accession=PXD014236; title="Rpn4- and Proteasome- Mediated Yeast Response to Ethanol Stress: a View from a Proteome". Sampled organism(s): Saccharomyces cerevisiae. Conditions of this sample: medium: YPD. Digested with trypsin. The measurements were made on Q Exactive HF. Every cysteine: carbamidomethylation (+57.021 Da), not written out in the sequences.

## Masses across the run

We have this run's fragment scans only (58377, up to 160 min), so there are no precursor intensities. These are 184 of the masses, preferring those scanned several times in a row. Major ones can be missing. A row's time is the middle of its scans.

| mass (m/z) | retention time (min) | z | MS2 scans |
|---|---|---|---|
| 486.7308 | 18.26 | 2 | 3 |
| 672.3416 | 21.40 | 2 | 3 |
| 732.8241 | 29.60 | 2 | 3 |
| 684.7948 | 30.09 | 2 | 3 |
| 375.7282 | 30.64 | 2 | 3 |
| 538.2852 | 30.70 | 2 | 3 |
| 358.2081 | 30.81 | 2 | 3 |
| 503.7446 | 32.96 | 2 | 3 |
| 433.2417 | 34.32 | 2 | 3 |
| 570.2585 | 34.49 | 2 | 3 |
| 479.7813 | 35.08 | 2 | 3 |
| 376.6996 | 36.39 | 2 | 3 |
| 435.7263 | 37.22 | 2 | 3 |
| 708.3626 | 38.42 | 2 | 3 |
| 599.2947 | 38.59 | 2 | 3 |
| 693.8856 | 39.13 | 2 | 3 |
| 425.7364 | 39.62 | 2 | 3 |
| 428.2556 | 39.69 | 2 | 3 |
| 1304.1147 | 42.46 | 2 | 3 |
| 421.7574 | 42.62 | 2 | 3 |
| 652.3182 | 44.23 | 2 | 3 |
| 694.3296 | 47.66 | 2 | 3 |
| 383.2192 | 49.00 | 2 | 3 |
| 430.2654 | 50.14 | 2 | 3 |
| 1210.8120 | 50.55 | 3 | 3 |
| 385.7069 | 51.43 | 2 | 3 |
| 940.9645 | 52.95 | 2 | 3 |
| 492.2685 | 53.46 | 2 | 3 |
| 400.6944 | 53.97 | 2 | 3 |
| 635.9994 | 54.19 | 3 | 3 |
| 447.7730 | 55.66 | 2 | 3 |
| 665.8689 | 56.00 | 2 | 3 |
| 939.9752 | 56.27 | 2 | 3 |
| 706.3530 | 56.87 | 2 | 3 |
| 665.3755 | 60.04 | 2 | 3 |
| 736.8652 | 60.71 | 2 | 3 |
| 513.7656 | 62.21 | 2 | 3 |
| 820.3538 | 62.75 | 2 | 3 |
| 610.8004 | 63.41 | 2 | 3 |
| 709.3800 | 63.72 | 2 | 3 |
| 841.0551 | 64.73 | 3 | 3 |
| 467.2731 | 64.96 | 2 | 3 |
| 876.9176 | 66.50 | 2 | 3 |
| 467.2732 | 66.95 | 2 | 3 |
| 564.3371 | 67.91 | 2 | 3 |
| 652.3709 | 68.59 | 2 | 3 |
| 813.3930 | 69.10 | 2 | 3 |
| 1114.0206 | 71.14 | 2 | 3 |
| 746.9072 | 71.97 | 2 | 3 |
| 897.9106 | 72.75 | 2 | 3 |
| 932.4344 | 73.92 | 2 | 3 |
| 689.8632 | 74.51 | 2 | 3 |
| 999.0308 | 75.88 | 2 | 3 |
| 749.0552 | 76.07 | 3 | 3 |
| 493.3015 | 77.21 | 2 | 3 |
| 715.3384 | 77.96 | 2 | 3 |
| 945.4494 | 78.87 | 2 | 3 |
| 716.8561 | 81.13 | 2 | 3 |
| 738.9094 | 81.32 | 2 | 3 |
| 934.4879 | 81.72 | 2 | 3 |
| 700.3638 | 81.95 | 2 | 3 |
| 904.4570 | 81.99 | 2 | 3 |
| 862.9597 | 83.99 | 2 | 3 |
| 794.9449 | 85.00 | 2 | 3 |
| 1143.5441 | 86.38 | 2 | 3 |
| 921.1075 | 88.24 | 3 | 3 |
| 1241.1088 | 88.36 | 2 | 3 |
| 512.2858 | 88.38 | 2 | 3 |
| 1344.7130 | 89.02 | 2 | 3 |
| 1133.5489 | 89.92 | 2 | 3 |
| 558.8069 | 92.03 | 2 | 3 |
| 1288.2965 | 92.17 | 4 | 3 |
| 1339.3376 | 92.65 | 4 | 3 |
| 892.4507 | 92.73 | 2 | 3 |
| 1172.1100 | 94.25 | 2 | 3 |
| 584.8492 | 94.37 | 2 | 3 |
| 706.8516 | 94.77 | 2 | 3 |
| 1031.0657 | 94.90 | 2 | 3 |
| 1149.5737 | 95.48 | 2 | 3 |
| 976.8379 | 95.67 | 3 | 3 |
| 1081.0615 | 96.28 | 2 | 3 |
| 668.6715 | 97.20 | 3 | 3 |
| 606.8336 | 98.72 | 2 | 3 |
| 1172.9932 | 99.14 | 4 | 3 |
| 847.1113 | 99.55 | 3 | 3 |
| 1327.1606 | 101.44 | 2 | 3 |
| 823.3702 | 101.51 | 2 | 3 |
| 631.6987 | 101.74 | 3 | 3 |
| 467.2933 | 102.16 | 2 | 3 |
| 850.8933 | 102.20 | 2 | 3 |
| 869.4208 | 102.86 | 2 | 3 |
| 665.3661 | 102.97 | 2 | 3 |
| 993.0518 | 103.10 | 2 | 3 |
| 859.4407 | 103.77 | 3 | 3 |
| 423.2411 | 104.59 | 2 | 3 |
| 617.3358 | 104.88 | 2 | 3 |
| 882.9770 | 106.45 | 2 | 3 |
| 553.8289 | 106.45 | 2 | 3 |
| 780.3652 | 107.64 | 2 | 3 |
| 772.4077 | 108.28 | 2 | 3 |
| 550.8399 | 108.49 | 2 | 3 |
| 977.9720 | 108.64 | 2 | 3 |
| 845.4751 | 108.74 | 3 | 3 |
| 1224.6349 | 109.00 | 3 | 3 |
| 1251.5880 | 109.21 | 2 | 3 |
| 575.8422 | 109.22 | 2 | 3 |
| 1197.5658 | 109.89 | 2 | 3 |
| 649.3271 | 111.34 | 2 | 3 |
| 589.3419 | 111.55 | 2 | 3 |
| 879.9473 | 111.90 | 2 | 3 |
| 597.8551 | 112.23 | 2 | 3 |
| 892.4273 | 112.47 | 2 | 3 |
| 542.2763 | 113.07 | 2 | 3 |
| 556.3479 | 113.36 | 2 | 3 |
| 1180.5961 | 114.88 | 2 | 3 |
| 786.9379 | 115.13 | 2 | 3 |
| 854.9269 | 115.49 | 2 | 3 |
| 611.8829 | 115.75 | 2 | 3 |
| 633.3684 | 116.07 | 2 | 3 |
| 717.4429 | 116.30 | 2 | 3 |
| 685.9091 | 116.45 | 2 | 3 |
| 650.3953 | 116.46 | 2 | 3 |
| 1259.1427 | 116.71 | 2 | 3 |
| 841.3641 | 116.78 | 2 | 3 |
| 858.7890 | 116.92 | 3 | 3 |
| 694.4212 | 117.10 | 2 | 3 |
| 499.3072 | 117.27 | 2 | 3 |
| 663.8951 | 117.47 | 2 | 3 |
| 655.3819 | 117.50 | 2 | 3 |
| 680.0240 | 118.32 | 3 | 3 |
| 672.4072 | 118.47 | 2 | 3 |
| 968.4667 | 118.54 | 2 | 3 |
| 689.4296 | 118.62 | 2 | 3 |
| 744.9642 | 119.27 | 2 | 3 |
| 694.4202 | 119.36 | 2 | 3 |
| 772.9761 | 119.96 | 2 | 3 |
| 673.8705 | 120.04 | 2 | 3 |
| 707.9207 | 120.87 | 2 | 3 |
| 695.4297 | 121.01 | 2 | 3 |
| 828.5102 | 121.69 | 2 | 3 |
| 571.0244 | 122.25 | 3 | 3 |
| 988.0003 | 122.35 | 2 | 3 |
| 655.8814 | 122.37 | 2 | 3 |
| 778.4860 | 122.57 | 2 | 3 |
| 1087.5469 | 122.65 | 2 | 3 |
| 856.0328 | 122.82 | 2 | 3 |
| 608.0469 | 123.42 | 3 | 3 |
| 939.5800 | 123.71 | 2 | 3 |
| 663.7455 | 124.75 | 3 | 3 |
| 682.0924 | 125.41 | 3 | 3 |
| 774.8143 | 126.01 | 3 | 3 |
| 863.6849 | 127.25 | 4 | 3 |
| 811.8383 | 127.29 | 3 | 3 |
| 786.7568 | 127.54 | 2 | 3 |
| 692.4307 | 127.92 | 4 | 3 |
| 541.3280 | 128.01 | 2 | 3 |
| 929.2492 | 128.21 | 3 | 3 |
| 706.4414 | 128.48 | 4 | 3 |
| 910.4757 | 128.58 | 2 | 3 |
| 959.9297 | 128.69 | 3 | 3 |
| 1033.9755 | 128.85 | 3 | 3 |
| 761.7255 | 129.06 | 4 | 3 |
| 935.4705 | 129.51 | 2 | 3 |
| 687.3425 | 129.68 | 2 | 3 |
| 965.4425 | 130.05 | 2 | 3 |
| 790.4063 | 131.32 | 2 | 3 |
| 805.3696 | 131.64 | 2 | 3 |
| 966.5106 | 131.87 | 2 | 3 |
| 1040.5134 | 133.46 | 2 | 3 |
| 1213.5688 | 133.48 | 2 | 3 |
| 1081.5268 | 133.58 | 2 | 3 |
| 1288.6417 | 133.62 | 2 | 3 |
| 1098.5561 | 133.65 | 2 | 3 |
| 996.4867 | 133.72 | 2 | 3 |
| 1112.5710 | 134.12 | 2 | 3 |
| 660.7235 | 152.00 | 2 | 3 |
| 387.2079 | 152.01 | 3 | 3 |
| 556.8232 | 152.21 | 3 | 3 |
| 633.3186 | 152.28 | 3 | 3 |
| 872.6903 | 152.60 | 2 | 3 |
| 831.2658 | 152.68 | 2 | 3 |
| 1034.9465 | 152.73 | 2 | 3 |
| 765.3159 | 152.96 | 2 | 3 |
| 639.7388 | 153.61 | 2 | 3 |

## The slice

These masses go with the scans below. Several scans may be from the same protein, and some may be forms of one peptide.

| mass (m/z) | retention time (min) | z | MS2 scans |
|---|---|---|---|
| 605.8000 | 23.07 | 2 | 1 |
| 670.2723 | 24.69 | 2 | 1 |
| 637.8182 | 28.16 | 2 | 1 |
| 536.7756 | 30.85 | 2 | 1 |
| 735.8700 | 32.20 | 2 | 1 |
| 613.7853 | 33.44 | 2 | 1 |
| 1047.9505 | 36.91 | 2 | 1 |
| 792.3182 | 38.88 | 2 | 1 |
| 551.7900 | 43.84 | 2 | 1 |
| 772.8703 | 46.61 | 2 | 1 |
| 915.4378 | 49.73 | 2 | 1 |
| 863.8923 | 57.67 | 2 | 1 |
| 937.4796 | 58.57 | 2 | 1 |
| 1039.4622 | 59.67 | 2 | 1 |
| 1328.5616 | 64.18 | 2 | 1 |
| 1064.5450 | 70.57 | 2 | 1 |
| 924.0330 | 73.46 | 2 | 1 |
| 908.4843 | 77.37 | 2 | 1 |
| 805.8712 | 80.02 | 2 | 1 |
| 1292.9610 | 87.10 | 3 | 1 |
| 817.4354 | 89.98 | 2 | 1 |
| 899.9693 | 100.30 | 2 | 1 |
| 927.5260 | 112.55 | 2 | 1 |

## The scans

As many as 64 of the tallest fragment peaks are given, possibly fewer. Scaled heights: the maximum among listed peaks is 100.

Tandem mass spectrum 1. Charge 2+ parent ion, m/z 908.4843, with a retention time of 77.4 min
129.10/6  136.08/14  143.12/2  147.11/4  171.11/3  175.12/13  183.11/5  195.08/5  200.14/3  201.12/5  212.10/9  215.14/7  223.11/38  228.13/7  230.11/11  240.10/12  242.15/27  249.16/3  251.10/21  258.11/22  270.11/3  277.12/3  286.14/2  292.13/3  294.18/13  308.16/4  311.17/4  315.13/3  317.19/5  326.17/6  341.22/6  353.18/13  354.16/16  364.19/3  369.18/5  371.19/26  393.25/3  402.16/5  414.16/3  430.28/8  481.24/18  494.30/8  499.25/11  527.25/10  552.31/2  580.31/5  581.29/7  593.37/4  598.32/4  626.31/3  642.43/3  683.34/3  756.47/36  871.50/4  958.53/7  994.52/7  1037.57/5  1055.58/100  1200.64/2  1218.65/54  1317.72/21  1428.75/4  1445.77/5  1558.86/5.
Best match: QELQVYPSDNLVLAAR (very strong, 99%)
Protein: Periodic tryptophan protein 1 (PWP1, P21304)
Fragment ions: 1055.58 y10 | 1218.65 y11 | 756.47 y7 | 242.15 internal LQ | 371.19 b3 | 258.11 b2 | 1317.72 y12 | 481.24 b4-H2O | 354.16 b3-NH3 | 136.08 immonium Y | 353.18 b3-H2O | 175.12 y1 | 240.10 b2-H2O | 230.11 a2 | 499.25 b4 | 527.25 internal PSDNL | 430.28 y4 | 958.53 y9 | 581.29 b5-NH3 | 228.13 internal QV | 341.22 internal LQV | 317.19 y3 | 580.31 b5-H2O | 1445.77 y13 | 1558.86 y14 | 1037.57 y10-H2O | 1428.75 y13-NH3 | 598.32 b5 | 871.50 y8 | 642.43 y6 | 626.31 internal PSDNLV | 200.14 internal QV-CO | 414.16 internal PSDN | 1200.64 y11-H2O

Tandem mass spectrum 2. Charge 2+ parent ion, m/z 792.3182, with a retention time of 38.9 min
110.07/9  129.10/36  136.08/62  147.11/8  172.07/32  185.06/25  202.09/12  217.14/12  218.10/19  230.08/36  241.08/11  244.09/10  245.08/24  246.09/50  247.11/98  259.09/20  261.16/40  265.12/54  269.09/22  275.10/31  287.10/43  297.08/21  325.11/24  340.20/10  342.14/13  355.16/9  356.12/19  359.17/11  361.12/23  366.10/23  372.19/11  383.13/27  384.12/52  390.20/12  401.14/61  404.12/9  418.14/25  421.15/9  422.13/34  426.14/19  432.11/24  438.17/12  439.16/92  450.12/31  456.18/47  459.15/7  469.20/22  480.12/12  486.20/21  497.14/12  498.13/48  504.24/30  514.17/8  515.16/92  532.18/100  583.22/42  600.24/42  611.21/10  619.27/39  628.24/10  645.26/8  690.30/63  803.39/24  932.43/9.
Best match: EYDDEEIADNEGGK (very strong, 99%)
Protein: Periodic tryptophan protein 1 (PWP1, P21304)
Fragment ions: 690.30 y7 | 136.08 immonium Y | 265.12 a2 | 261.16 y3 | 619.27 y6 | 129.10 y1-H2O | 275.10 b2-H2O | 504.24 y5 | 803.39 y8 | 390.20 y4 | 372.19 y4-H2O | 244.09 internal EGG | 932.43 y9 | 147.11 y1

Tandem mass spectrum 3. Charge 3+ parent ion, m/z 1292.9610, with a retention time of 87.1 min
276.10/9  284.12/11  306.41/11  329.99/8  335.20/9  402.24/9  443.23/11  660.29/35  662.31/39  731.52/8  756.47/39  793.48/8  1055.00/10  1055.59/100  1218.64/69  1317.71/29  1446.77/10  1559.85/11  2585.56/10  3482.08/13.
Best match: GEDPYISLPNQEDSQEEKQELQVYPSDNLVLAAR at M+2 (weak, 55%)
Protein: Periodic tryptophan protein 1 (PWP1, P21304), if the peptide is right
Fragment ions: 1055.59 y10 | 1218.64 y11 | 756.47 y7 | 1317.71 y12

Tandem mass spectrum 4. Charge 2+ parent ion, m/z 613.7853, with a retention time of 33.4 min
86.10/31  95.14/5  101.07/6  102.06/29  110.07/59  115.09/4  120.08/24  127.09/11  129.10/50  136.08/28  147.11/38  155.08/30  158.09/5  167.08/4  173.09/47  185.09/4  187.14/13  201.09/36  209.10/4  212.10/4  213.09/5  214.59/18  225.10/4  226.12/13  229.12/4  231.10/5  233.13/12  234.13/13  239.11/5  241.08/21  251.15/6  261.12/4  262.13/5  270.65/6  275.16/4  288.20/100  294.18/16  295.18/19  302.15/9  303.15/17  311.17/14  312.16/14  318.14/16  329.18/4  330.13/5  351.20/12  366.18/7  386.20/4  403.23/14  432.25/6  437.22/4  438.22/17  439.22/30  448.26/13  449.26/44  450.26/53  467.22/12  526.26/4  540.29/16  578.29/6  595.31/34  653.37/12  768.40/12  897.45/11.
Best match: AEEEDLHDLR (very strong, 99%)
Protein: Ribosomal lysine N-methyltransferase 1 (RKM1, Q08961)
Fragment ions: 288.20 y2 | 110.07 immonium H | 173.09 a2 | 201.09 b2 | 86.10 immonium L/I | 102.06 immonium E | 540.29 y4 | 403.23 y3 | 653.37 y5 | 768.40 y6 | 897.45 y7 | 366.18 internal DLH | 158.09 y1-NH3 | 330.13 b3 | 386.20 y3-NH3

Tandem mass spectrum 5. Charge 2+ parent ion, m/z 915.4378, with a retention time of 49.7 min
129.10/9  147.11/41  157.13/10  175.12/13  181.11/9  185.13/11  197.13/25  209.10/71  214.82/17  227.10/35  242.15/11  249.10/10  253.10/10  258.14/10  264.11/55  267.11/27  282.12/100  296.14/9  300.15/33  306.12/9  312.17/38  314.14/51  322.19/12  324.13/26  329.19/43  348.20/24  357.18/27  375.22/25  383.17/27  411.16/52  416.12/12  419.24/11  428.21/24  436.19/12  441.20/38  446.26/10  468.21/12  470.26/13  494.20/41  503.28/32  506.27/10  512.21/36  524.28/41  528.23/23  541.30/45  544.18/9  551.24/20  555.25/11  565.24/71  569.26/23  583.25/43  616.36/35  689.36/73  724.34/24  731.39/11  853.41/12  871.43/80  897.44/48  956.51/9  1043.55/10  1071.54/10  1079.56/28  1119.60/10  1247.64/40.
Best match: SGHETAPVSPVEDPLHAS (strong, 90%)
Protein: Chitin biosynthesis protein CHS5 (CHS5, Q12114)
Fragment ions: 282.12 b3 | 565.24 b6-H2O | 264.11 b3-H2O | 411.16 b4 | 314.14 y3 | 583.25 b6 | 524.28 y5 | 494.20 b5-H2O | 1247.64 y12 | 441.20 internal PVED | 512.21 b5 | 383.17 a4 | 324.13 internal GHE | 348.20 internal PLH | 322.19 internal LHA | 555.25 a6 | 419.24 internal PLHA | 506.27 y5-H2O | 306.12 internal GHE-H2O | 296.14 y3-H2O

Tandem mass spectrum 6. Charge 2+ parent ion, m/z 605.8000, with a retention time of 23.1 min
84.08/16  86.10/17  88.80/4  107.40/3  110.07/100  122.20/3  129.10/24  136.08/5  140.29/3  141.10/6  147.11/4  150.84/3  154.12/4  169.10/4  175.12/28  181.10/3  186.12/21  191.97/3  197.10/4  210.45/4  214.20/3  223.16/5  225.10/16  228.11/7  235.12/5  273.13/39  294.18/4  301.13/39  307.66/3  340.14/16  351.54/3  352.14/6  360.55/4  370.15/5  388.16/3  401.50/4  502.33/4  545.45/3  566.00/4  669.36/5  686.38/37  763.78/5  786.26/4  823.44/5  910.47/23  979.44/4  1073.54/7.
Best match: HYSHPTLAER (very strong, 99%)
Protein: CAAX prenyl protease 1 (STE24, P47154)
Fragment ions: 110.07 immonium H | 301.13 b2 | 273.13 a2 | 686.38 y6 | 175.12 y1 | 910.47 y8 | 86.10 immonium L/I | 225.10 internal SH | 1073.54 y9 | 370.15 b3-H2O | 235.12 internal HP | 136.08 immonium Y | 669.36 y6-NH3 | 823.44 y7 | 197.10 internal SH-CO | 388.16 b3

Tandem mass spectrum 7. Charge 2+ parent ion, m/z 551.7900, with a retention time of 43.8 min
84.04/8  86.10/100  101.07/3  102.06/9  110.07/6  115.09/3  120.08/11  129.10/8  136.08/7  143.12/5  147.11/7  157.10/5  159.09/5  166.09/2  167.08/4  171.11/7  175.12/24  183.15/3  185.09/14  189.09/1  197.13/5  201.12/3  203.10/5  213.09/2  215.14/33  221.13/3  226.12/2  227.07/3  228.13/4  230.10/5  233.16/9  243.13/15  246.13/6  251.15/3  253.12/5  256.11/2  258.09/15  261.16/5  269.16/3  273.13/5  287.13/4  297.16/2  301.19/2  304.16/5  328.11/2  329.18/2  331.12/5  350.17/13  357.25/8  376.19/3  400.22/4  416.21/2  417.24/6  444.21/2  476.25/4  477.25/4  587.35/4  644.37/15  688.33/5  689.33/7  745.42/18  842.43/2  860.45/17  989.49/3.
Best match: LEDTGGIIER (very strong, 99%)
Protein: Kelch repeat-containing protein 3 (KEL3, Q08979)
Fragment ions: 86.10 immonium L/I | 215.14 a2 | 175.12 y1 | 745.42 y7 | 860.45 y8 | 644.37 y6 | 243.13 b2 | 102.06 immonium E | 84.04 immonium E-H2O | 171.11 internal GI | 417.24 y3 | 143.12 internal GI-CO | 331.12 internal DTGG | 304.16 y2 | 228.13 internal GGI | 587.35 y5 | 287.13 y2-NH3 | 400.22 y3-NH3 | 989.49 y9 | 842.43 y8-H2O | 329.18 internal TGGI

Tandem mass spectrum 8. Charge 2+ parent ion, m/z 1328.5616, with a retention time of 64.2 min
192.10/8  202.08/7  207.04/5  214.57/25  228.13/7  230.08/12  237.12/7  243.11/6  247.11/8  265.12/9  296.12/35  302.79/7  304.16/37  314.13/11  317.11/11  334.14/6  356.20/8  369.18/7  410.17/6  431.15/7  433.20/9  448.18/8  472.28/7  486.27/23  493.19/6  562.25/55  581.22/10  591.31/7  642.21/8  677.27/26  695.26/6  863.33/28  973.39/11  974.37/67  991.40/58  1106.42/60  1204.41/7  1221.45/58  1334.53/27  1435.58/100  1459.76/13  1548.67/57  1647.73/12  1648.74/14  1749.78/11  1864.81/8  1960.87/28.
Best match: YTSNDNPDTVITIDDQGEDEEER at M+1 (very strong, 99%)
Protein: Periodic tryptophan protein 1 (PWP1, P21304)
Fragment ions: 1435.58 y12 | 974.37 y8-NH3 | 1106.42 y9 | 1221.45 y10 | 991.40 y8 | 1548.67 y13 | 562.25 y4 | 304.16 y2 | 296.12 internal PDT-H2O | 863.33 y7 | 1960.87 y17 | 1334.53 y11 | 677.27 y5 | 1648.74 y14 isotope | 1647.73 y14 | 230.08 internal ND | 314.13 internal PDT | 317.11 internal SND | 973.39 y8-H2O | 581.22 b5 | 433.20 y3 | 265.12 b2 | 247.11 b2-H2O | 448.18 b4-H2O | 431.15 internal SNDN | 237.12 a2 | 202.08 internal SN | 695.26 b6 | 334.14 b3-H2O

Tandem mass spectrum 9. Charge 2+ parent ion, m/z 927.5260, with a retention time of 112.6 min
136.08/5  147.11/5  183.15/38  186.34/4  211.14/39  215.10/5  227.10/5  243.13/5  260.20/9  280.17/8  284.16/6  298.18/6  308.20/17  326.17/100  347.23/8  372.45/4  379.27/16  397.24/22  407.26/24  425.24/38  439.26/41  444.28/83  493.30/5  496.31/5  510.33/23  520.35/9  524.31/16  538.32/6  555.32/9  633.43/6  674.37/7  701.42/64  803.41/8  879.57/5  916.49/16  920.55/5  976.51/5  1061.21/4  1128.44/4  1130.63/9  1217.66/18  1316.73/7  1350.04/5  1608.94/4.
Best match: LPLDVVSTILETEPSLK (very strong, 98%)
Protein: Ribosomal lysine N-methyltransferase 1 (RKM1, Q08961)
Fragment ions: 326.17 internal PLD | 444.28 y4 | 439.26 b4 | 211.14 b2 | 425.24 internal PLDV | 183.15 a2 | 510.33 a5 | 1217.66 y11 | 524.31 internal PLDVV | 916.49 y8 | 555.32 y5-H2O | 260.20 y2 | 1130.63 y10 | 803.41 y7 | 347.23 y3 | 280.17 internal PSL-H2O | 1316.73 y12 | 674.37 y6 | 538.32 b5 | 298.18 internal PSL | 227.10 internal EP | 215.10 internal DV | 243.13 internal LE | 920.55 b9-H2O | 147.11 y1

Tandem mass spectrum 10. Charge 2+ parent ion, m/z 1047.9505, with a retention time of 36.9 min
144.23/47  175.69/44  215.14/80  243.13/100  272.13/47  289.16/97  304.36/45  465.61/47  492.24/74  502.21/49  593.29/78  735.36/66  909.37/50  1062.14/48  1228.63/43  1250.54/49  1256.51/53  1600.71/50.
Best match: LEEAEGESGVEDDAATGSSNK (strong, 90%)
Protein: Periodic tryptophan protein 1 (PWP1, P21304)
Fragment ions: 243.13 b2 | 215.14 a2 | 593.29 y6 | 492.24 y5 | 735.36 y8 | 1250.54 y13

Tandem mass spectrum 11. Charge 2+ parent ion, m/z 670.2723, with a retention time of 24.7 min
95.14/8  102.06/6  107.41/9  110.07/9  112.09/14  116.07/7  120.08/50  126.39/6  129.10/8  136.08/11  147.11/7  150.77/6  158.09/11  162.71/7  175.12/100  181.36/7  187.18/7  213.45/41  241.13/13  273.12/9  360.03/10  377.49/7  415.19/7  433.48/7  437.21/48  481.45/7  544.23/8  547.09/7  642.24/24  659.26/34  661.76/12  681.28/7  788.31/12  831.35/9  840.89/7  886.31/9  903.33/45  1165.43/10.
Best match: REEEDEDFDR (very strong, 99%)
Protein: Protein SPA2 (SPA2, P23201)
Fragment ions: 175.12 y1 | 120.08 immonium F | 437.21 y3 | 903.33 b7 | 659.26 b5 | 642.24 b5-NH3 | 112.09 immonium R-NH3 | 661.76 precursor-NH3++ | 788.31 b6 | 158.09 y1-NH3 | 1165.43 b9 | 273.12 y2-NH3 | 886.31 b7-NH3 | 544.23 b4 | 415.19 b3 | 681.28 y5 | 102.06 immonium E

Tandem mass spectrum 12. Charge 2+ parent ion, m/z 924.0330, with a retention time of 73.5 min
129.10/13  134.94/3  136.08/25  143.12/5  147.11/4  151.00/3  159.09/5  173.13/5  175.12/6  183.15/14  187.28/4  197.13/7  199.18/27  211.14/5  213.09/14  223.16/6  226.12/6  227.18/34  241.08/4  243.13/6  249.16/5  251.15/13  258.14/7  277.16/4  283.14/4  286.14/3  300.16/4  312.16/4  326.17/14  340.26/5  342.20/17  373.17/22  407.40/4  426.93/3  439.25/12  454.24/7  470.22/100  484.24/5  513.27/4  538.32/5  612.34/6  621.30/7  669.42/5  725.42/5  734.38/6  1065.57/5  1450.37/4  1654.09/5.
Best match: no confident match

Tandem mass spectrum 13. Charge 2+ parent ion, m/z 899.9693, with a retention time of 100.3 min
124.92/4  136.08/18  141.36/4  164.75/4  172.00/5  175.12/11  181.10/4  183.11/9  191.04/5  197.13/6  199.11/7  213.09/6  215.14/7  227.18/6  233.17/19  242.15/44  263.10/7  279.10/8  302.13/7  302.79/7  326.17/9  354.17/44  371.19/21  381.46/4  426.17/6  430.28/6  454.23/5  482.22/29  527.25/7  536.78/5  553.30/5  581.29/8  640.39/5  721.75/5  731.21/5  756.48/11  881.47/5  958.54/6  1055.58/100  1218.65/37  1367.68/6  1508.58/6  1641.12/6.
Relative to scan 1, this peptide measures about 17.03 Da lighter. Shared peaks include that scan's y1, y4, y7, y9, y10 and y11. Shifted by that mass: that scan's b3 to 354.17, b4 to 482.22, b5 to 581.29.
Best match: (pyro)-QELQVYPSDNLVLAAR (very strong, 99%)
Protein: Periodic tryptophan protein 1 (PWP1, P21304)
Fragment ions: 1055.58 y10 | 354.17 b3 | 242.15 internal LQ | 1218.65 y11 | 482.22 b4 | 371.19 internal ELQ | 136.08 immonium Y | 756.48 y7 | 175.12 y1 | 326.17 a3 | 581.29 b5 | 527.25 internal PSDNL | 213.09 a2 | 430.28 y4 | 958.54 y9 | 553.30 a5 | 454.23 a4

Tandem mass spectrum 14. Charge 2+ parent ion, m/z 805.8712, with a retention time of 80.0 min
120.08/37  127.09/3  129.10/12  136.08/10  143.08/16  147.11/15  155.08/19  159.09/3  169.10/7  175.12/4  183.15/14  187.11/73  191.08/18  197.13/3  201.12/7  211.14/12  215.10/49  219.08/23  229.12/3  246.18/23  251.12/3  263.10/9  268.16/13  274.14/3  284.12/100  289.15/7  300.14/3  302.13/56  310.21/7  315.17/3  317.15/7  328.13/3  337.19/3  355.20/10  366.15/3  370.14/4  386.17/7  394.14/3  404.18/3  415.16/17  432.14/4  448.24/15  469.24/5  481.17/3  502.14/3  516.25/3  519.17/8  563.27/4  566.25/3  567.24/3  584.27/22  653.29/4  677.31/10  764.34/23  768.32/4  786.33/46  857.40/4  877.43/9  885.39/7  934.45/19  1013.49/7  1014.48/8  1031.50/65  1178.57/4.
Best match: DVSMFPGLSNDSDVK (very strong, 99%)
Protein: Periodic tryptophan protein 1 (PWP1, P21304)
Fragment ions: 284.12 b3-H2O | 187.11 a2 | 1031.50 y10 | 302.13 b3 | 215.10 b2 | 120.08 immonium F | 764.34 y7 | 246.18 y2 | 219.08 internal SM | 584.27 internal PGLSND | 155.08 internal PG | 191.08 internal SM-CO | 415.16 b4-H2O | 448.24 y4 | 147.11 y1 | 268.16 internal PGL | 129.10 y1-H2O | 355.20 internal PGLS | 877.43 y8 | 1014.48 y10-NH3 | 1013.49 y10-H2O | 201.12 internal LS | 469.24 internal PGLSN | 563.27 y5 | 432.14 internal NDSD | 1178.57 y11 | 315.17 internal LSN | 274.14 a3 | 127.09 internal PG-CO | 516.25 y10++ | 366.15 internal SMF

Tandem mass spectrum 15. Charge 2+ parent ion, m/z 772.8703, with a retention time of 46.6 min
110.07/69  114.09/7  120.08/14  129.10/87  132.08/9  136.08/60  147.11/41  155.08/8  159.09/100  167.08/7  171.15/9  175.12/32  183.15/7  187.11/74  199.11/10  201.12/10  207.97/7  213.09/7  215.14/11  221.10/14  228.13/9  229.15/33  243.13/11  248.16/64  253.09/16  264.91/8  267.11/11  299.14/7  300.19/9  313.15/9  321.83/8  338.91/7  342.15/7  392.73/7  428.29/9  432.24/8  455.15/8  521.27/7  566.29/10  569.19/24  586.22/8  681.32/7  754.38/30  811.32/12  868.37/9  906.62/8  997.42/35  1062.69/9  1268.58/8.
Best match: unidentified

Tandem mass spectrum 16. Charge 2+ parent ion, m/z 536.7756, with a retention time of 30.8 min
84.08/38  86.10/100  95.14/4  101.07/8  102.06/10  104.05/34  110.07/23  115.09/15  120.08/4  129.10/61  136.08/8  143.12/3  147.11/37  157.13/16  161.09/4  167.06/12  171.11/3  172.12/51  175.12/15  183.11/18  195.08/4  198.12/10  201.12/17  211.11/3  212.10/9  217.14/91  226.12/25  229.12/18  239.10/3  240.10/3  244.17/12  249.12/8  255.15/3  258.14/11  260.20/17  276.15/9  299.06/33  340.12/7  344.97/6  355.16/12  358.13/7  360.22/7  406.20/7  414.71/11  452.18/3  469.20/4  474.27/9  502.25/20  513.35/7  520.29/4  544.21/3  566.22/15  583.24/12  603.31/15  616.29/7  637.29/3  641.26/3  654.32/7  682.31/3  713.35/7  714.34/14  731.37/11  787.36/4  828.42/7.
Best match: MLPQENNVK (very strong, 99%)
Protein: Alpha N-terminal protein methyltransferase 1 (TAE1, P38340)
Fragment ions: 86.10 immonium L/I | 217.14 a2 | 129.10 y1-H2O | 84.08 immonium K-NH3 | 147.11 y1 | 104.05 immonium M | 603.31 y5 | 714.34 y6-NH3 | 583.24 internal PQENN | 355.16 internal PQE | 414.71 y7++ | 731.37 y6 | 102.06 immonium E | 474.27 y4 | 101.07 immonium Q | 713.35 y6-H2O | 340.12 internal ENN-H2O | 828.42 y7 | 360.22 y3 | 358.13 internal ENN | 406.20 y7-NH3++ | 469.20 internal PQEN | 682.31 internal PQENNV

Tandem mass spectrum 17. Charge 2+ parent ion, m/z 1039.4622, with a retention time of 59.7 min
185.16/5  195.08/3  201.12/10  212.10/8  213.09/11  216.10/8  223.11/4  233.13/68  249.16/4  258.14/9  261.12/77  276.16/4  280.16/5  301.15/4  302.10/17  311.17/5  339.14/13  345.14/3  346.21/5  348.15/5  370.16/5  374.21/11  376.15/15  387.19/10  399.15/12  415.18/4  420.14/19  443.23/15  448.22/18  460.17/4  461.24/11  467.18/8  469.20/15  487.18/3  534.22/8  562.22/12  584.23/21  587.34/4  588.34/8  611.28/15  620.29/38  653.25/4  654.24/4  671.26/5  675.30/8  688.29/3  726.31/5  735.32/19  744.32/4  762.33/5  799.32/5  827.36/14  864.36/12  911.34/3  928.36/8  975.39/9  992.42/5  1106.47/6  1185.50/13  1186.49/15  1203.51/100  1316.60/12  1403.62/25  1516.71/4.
Best match: GEDPYISLPNQEDSQEEK (very strong, 99%)
Protein: Periodic tryptophan protein 1 (PWP1, P21304)
Fragment ions: 1203.51 y10 | 261.12 internal PY | 233.13 internal PY-CO | 620.29 y5 | 1403.62 y12 | 584.23 internal PNQED | 735.32 y6 | 302.10 b3 | 469.20 internal PNQE | 1186.49 y10-NH3 | 376.15 internal DPY | 1185.50 y10-H2O | 399.15 b4 | 1316.60 y11 | 562.22 b5 | 864.36 y7 | 213.09 internal DP | 461.24 internal PYIS | 374.21 internal PYI | 387.19 y3-H2O | 201.12 internal IS | 258.14 y2-H2O | 975.39 y8-NH3 | 212.10 internal PN | 534.22 a5 | 216.10 internal SQ | 675.30 b6 | 1106.47 y9 | 671.26 internal PNQEDS | 992.42 y8 | 762.33 b7 | 460.17 internal QEDS | 744.32 b7-H2O | 276.16 y2 | 1516.71 y13 | 345.14 internal SQE | 487.18 internal NQED

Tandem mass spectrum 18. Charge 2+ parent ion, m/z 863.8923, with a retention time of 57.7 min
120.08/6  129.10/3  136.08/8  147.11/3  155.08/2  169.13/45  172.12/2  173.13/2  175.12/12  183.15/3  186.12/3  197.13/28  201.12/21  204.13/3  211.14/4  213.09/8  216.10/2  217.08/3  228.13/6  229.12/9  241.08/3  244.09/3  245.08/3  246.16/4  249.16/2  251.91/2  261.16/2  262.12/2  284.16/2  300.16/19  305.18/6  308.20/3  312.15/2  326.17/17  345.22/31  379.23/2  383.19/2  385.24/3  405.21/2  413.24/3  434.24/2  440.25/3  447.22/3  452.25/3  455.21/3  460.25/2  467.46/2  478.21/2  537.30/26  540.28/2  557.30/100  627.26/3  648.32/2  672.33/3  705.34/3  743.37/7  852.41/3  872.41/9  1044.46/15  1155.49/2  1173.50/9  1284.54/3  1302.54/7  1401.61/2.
Best match: DIPVEEGDEADPDVAR (very strong, 99%)
Protein: Periodic tryptophan protein 1 (PWP1, P21304)
Fragment ions: 557.30 y5 | 169.13 internal PV-CO | 345.22 y3 | 197.13 internal PV | 201.12 a2 | 326.17 b3 | 1044.46 y10 | 175.12 y1 | 229.12 b2 | 872.41 y8 | 1173.50 y11 | 213.09 internal DP | 1302.54 y12 | 743.37 y7 | 246.16 y2 | 211.14 internal IP | 245.08 internal DE | 627.26 internal PVEEGD | 217.08 internal DE-CO | 455.21 internal PVEE | 183.15 internal IP-CO | 1284.54 y12-H2O | 672.33 y6 | 540.28 y5-NH3 | 1401.61 y13 | 1155.49 y11-H2O | 383.19 internal PDVA | 312.15 internal PDV | 460.25 y4

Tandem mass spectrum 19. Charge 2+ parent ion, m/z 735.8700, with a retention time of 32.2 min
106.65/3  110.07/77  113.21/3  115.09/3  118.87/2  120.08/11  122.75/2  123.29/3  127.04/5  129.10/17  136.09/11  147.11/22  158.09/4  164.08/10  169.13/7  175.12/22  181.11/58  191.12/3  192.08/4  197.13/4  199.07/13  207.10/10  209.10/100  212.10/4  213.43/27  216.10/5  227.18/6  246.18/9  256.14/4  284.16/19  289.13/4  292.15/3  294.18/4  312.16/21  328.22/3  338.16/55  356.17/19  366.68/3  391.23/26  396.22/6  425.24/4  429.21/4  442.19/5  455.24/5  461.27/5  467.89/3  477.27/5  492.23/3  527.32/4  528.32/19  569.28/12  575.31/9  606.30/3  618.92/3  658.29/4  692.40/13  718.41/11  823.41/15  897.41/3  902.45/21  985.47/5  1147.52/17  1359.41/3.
Best match: HAFVNPTENSQVK (very strong, 99%)
Protein: Protein SPA2 (SPA2, P23201)
Fragment ions: 209.10 b2 | 110.07 immonium H | 181.11 a2 | 338.16 b3-H2O | 147.11 y1 | 902.45 y8 | 356.17 b3 | 129.10 y1-H2O | 569.28 b5 | 120.08 immonium F | 246.18 y2 | 575.31 y5 | 455.24 b4 | 461.27 y4 | 442.19 internal NPTE | 216.10 internal SQ | 429.21 internal NSQV | 212.10 internal NP

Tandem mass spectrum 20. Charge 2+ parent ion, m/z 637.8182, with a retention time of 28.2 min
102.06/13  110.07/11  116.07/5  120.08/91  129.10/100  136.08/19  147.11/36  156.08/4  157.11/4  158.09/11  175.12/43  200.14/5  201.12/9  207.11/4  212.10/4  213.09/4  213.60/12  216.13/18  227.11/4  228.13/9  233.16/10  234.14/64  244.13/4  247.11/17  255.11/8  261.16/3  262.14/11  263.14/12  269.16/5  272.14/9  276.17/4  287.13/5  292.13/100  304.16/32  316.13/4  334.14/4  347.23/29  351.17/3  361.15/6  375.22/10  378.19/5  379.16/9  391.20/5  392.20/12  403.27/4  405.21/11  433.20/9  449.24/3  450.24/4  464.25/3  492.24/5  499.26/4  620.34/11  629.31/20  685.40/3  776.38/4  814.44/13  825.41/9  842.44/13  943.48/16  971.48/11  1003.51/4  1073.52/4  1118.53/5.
Best match: RDQVTLEEER (very strong, 99%)
Protein: Kelch repeat-containing protein 3 (KEL3, Q08979)
Fragment ions: 175.12 y1 | 304.16 y2 | 629.31 precursor-NH3++ | 943.48 a8 | 102.06 immonium E | 814.44 a7 | 842.44 b7 | 158.09 y1-NH3 | 971.48 b8 | 825.41 b7-NH3 | 433.20 y3 | 272.14 b2 | 255.11 b2-NH3 | 1118.53 y9 | 287.13 y2-NH3 | 157.11 y1-H2O | 1003.51 y8 | 499.26 b4 | 776.38 y6

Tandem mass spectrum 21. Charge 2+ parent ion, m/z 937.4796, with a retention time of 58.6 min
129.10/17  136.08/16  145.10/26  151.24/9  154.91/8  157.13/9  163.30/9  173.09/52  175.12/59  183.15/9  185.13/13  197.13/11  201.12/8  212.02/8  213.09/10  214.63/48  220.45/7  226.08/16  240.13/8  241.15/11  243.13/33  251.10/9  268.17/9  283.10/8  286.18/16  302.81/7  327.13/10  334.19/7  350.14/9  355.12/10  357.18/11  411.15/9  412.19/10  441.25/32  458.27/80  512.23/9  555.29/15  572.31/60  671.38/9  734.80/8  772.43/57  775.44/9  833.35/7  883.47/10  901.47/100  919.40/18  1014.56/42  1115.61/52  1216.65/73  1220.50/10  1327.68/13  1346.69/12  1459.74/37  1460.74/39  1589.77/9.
Best match: TALENETTIETVNPSVR (very strong, 99%)
Protein: Chitin biosynthesis protein CHS5 (CHS5, Q12114)
Fragment ions: 901.47 y8 | 458.27 y4 | 1216.65 y11 | 572.31 y5 | 175.12 y1 | 772.43 y7 | 1115.61 y10 | 173.09 b2 | 1014.56 y9 | 1460.74 y13 isotope | 1459.74 y13 | 243.13 internal LE | 441.25 y4-NH3 | 145.10 a2 | 286.18 b3 | 555.29 y5-NH3 | 185.13 internal AL | 1327.68 y12-H2O | 357.18 internal LEN | 883.47 y8-H2O | 512.23 b5-NH3 | 157.13 internal AL-CO | 671.38 y6 | 268.17 b3-H2O | 201.12 internal TV

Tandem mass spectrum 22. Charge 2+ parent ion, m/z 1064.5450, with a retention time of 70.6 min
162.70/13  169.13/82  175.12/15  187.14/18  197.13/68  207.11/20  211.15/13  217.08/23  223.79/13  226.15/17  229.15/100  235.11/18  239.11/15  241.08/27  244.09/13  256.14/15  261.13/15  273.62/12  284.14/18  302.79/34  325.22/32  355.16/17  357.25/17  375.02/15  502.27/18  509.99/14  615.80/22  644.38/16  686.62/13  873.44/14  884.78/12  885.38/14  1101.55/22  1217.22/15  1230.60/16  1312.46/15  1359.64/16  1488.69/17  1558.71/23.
Best match: KPASFLNDVEEEESPVKPL (very strong, 99%)
Protein: Protein SPA2 (SPA2, P23201)
Fragment ions: 229.15 y2 | 325.22 internal PVK | 1558.71 b14-NH3 | 615.80 b11++ | 1101.55 b10 | 357.25 y3 | 1488.69 b13 | 226.15 b2 | 1359.64 b12 | 644.38 b6 | 1230.60 b11 | 873.44 b8 | 211.15 y2-H2O

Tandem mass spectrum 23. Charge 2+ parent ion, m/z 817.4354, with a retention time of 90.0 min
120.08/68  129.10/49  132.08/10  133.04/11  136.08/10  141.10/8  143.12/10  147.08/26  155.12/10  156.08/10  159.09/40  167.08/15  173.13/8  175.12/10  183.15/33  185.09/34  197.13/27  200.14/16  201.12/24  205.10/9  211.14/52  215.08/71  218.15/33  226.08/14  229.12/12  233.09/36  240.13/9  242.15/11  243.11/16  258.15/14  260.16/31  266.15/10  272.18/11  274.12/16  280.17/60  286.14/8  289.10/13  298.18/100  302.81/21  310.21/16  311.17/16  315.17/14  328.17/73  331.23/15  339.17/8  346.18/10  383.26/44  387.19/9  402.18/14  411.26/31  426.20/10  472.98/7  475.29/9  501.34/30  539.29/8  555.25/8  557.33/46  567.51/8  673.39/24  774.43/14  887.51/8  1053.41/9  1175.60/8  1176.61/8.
Best match: MTILCQLTGDGILAK (very strong, 99%)
Protein: Protein SPA2 (SPA2, P23201)
Fragment ions: 328.17 b3-H2O | 215.08 b2-H2O | 129.10 y1-H2O | 233.09 b2 | 218.15 y2 | 501.34 y5 | 201.12 y2-NH3 | 673.39 y7 | 200.14 y2-H2O | 331.23 y3 | 774.43 y8 | 402.18 internal LCQ | 133.04 immonium C(cam) | 346.18 b3 | 387.19 internal LTGD | 205.10 a2 | 1175.60 y11 | 286.14 internal DGI | 887.51 y9

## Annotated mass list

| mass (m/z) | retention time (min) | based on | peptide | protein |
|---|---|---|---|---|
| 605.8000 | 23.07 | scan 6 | HYSHPTLAER | STE24 |
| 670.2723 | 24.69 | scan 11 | REEEDEDFDR | SPA2 |
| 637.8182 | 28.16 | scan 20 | RDQVTLEEER | KEL3 |
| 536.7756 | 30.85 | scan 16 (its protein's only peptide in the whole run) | MLPQENNVK | TAE1 (rests on one peptide) |
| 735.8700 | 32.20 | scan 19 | HAFVNPTENSQVK | SPA2 |
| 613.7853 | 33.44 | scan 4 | AEEEDLHDLR | RKM1 |
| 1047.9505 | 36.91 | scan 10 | LEEAEGESGVEDDAATGSSNK | PWP1 |
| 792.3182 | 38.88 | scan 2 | EYDDEEIADNEGGK | PWP1 |
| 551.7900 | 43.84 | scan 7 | LEDTGGIIER | KEL3 |
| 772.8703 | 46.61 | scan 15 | unlabelled | - |
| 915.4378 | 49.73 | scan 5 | SGHETAPVSPVEDPLHAS | CHS5 |
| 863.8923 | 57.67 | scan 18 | DIPVEEGDEADPDVAR | PWP1 |
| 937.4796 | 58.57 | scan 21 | TALENETTIETVNPSVR | CHS5 |
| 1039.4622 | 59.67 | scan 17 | GEDPYISLPNQEDSQEEK | PWP1 |
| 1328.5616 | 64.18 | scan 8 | YTSNDNPDTVITIDDQGEDEEER at M+1 | PWP1 |
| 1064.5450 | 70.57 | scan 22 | KPASFLNDVEEEESPVKPL | SPA2 |
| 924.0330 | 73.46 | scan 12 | unlabelled | - |
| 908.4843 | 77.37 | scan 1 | QELQVYPSDNLVLAAR | PWP1 |
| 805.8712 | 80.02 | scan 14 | DVSMFPGLSNDSDVK | PWP1 |
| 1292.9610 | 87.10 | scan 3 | GEDPYISLPNQEDSQEEKQELQVYPSDNLVLAAR at M+2 (uncertain) | PWP1, if the peptide is right |
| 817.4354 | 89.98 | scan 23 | MTILCQLTGDGILAK | SPA2 |
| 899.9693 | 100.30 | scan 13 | (pyro)-QELQVYPSDNLVLAAR | PWP1 |
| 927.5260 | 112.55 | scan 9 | LPLDVVSTILETEPSLK | RKM1 |

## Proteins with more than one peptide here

- Scans 1, 2, 8, 10, 13, 14, 17 and 18: 7 peptides of Periodic tryptophan protein 1 (PWP1, P21304). These scans cover residues 45-65, 83-111, 118-151, 174-189 and 544-566 of its 576 residues. Scan 3 may belong here too.
- Scans 4 and 9: 2 peptides of Ribosomal lysine N-methyltransferase 1 (RKM1, Q08961). These scans cover residues 303-319 and 379-388 of its 583 residues.
- Scans 5 and 21: 2 peptides of Chitin biosynthesis protein CHS5 (CHS5, Q12114). These scans cover residues 330-364 of its 671 residues.
- Scans 7 and 20: 2 peptides of Kelch repeat-containing protein 3 (KEL3, Q08979). These scans cover residues 622-641 of its 651 residues.
- Scans 11, 19, 22 and 23: 4 peptides of Protein SPA2 (SPA2, P23201). These scans cover residues 572-590, 1134-1143, 1206-1218 and 1401-1415 of its 1466 residues.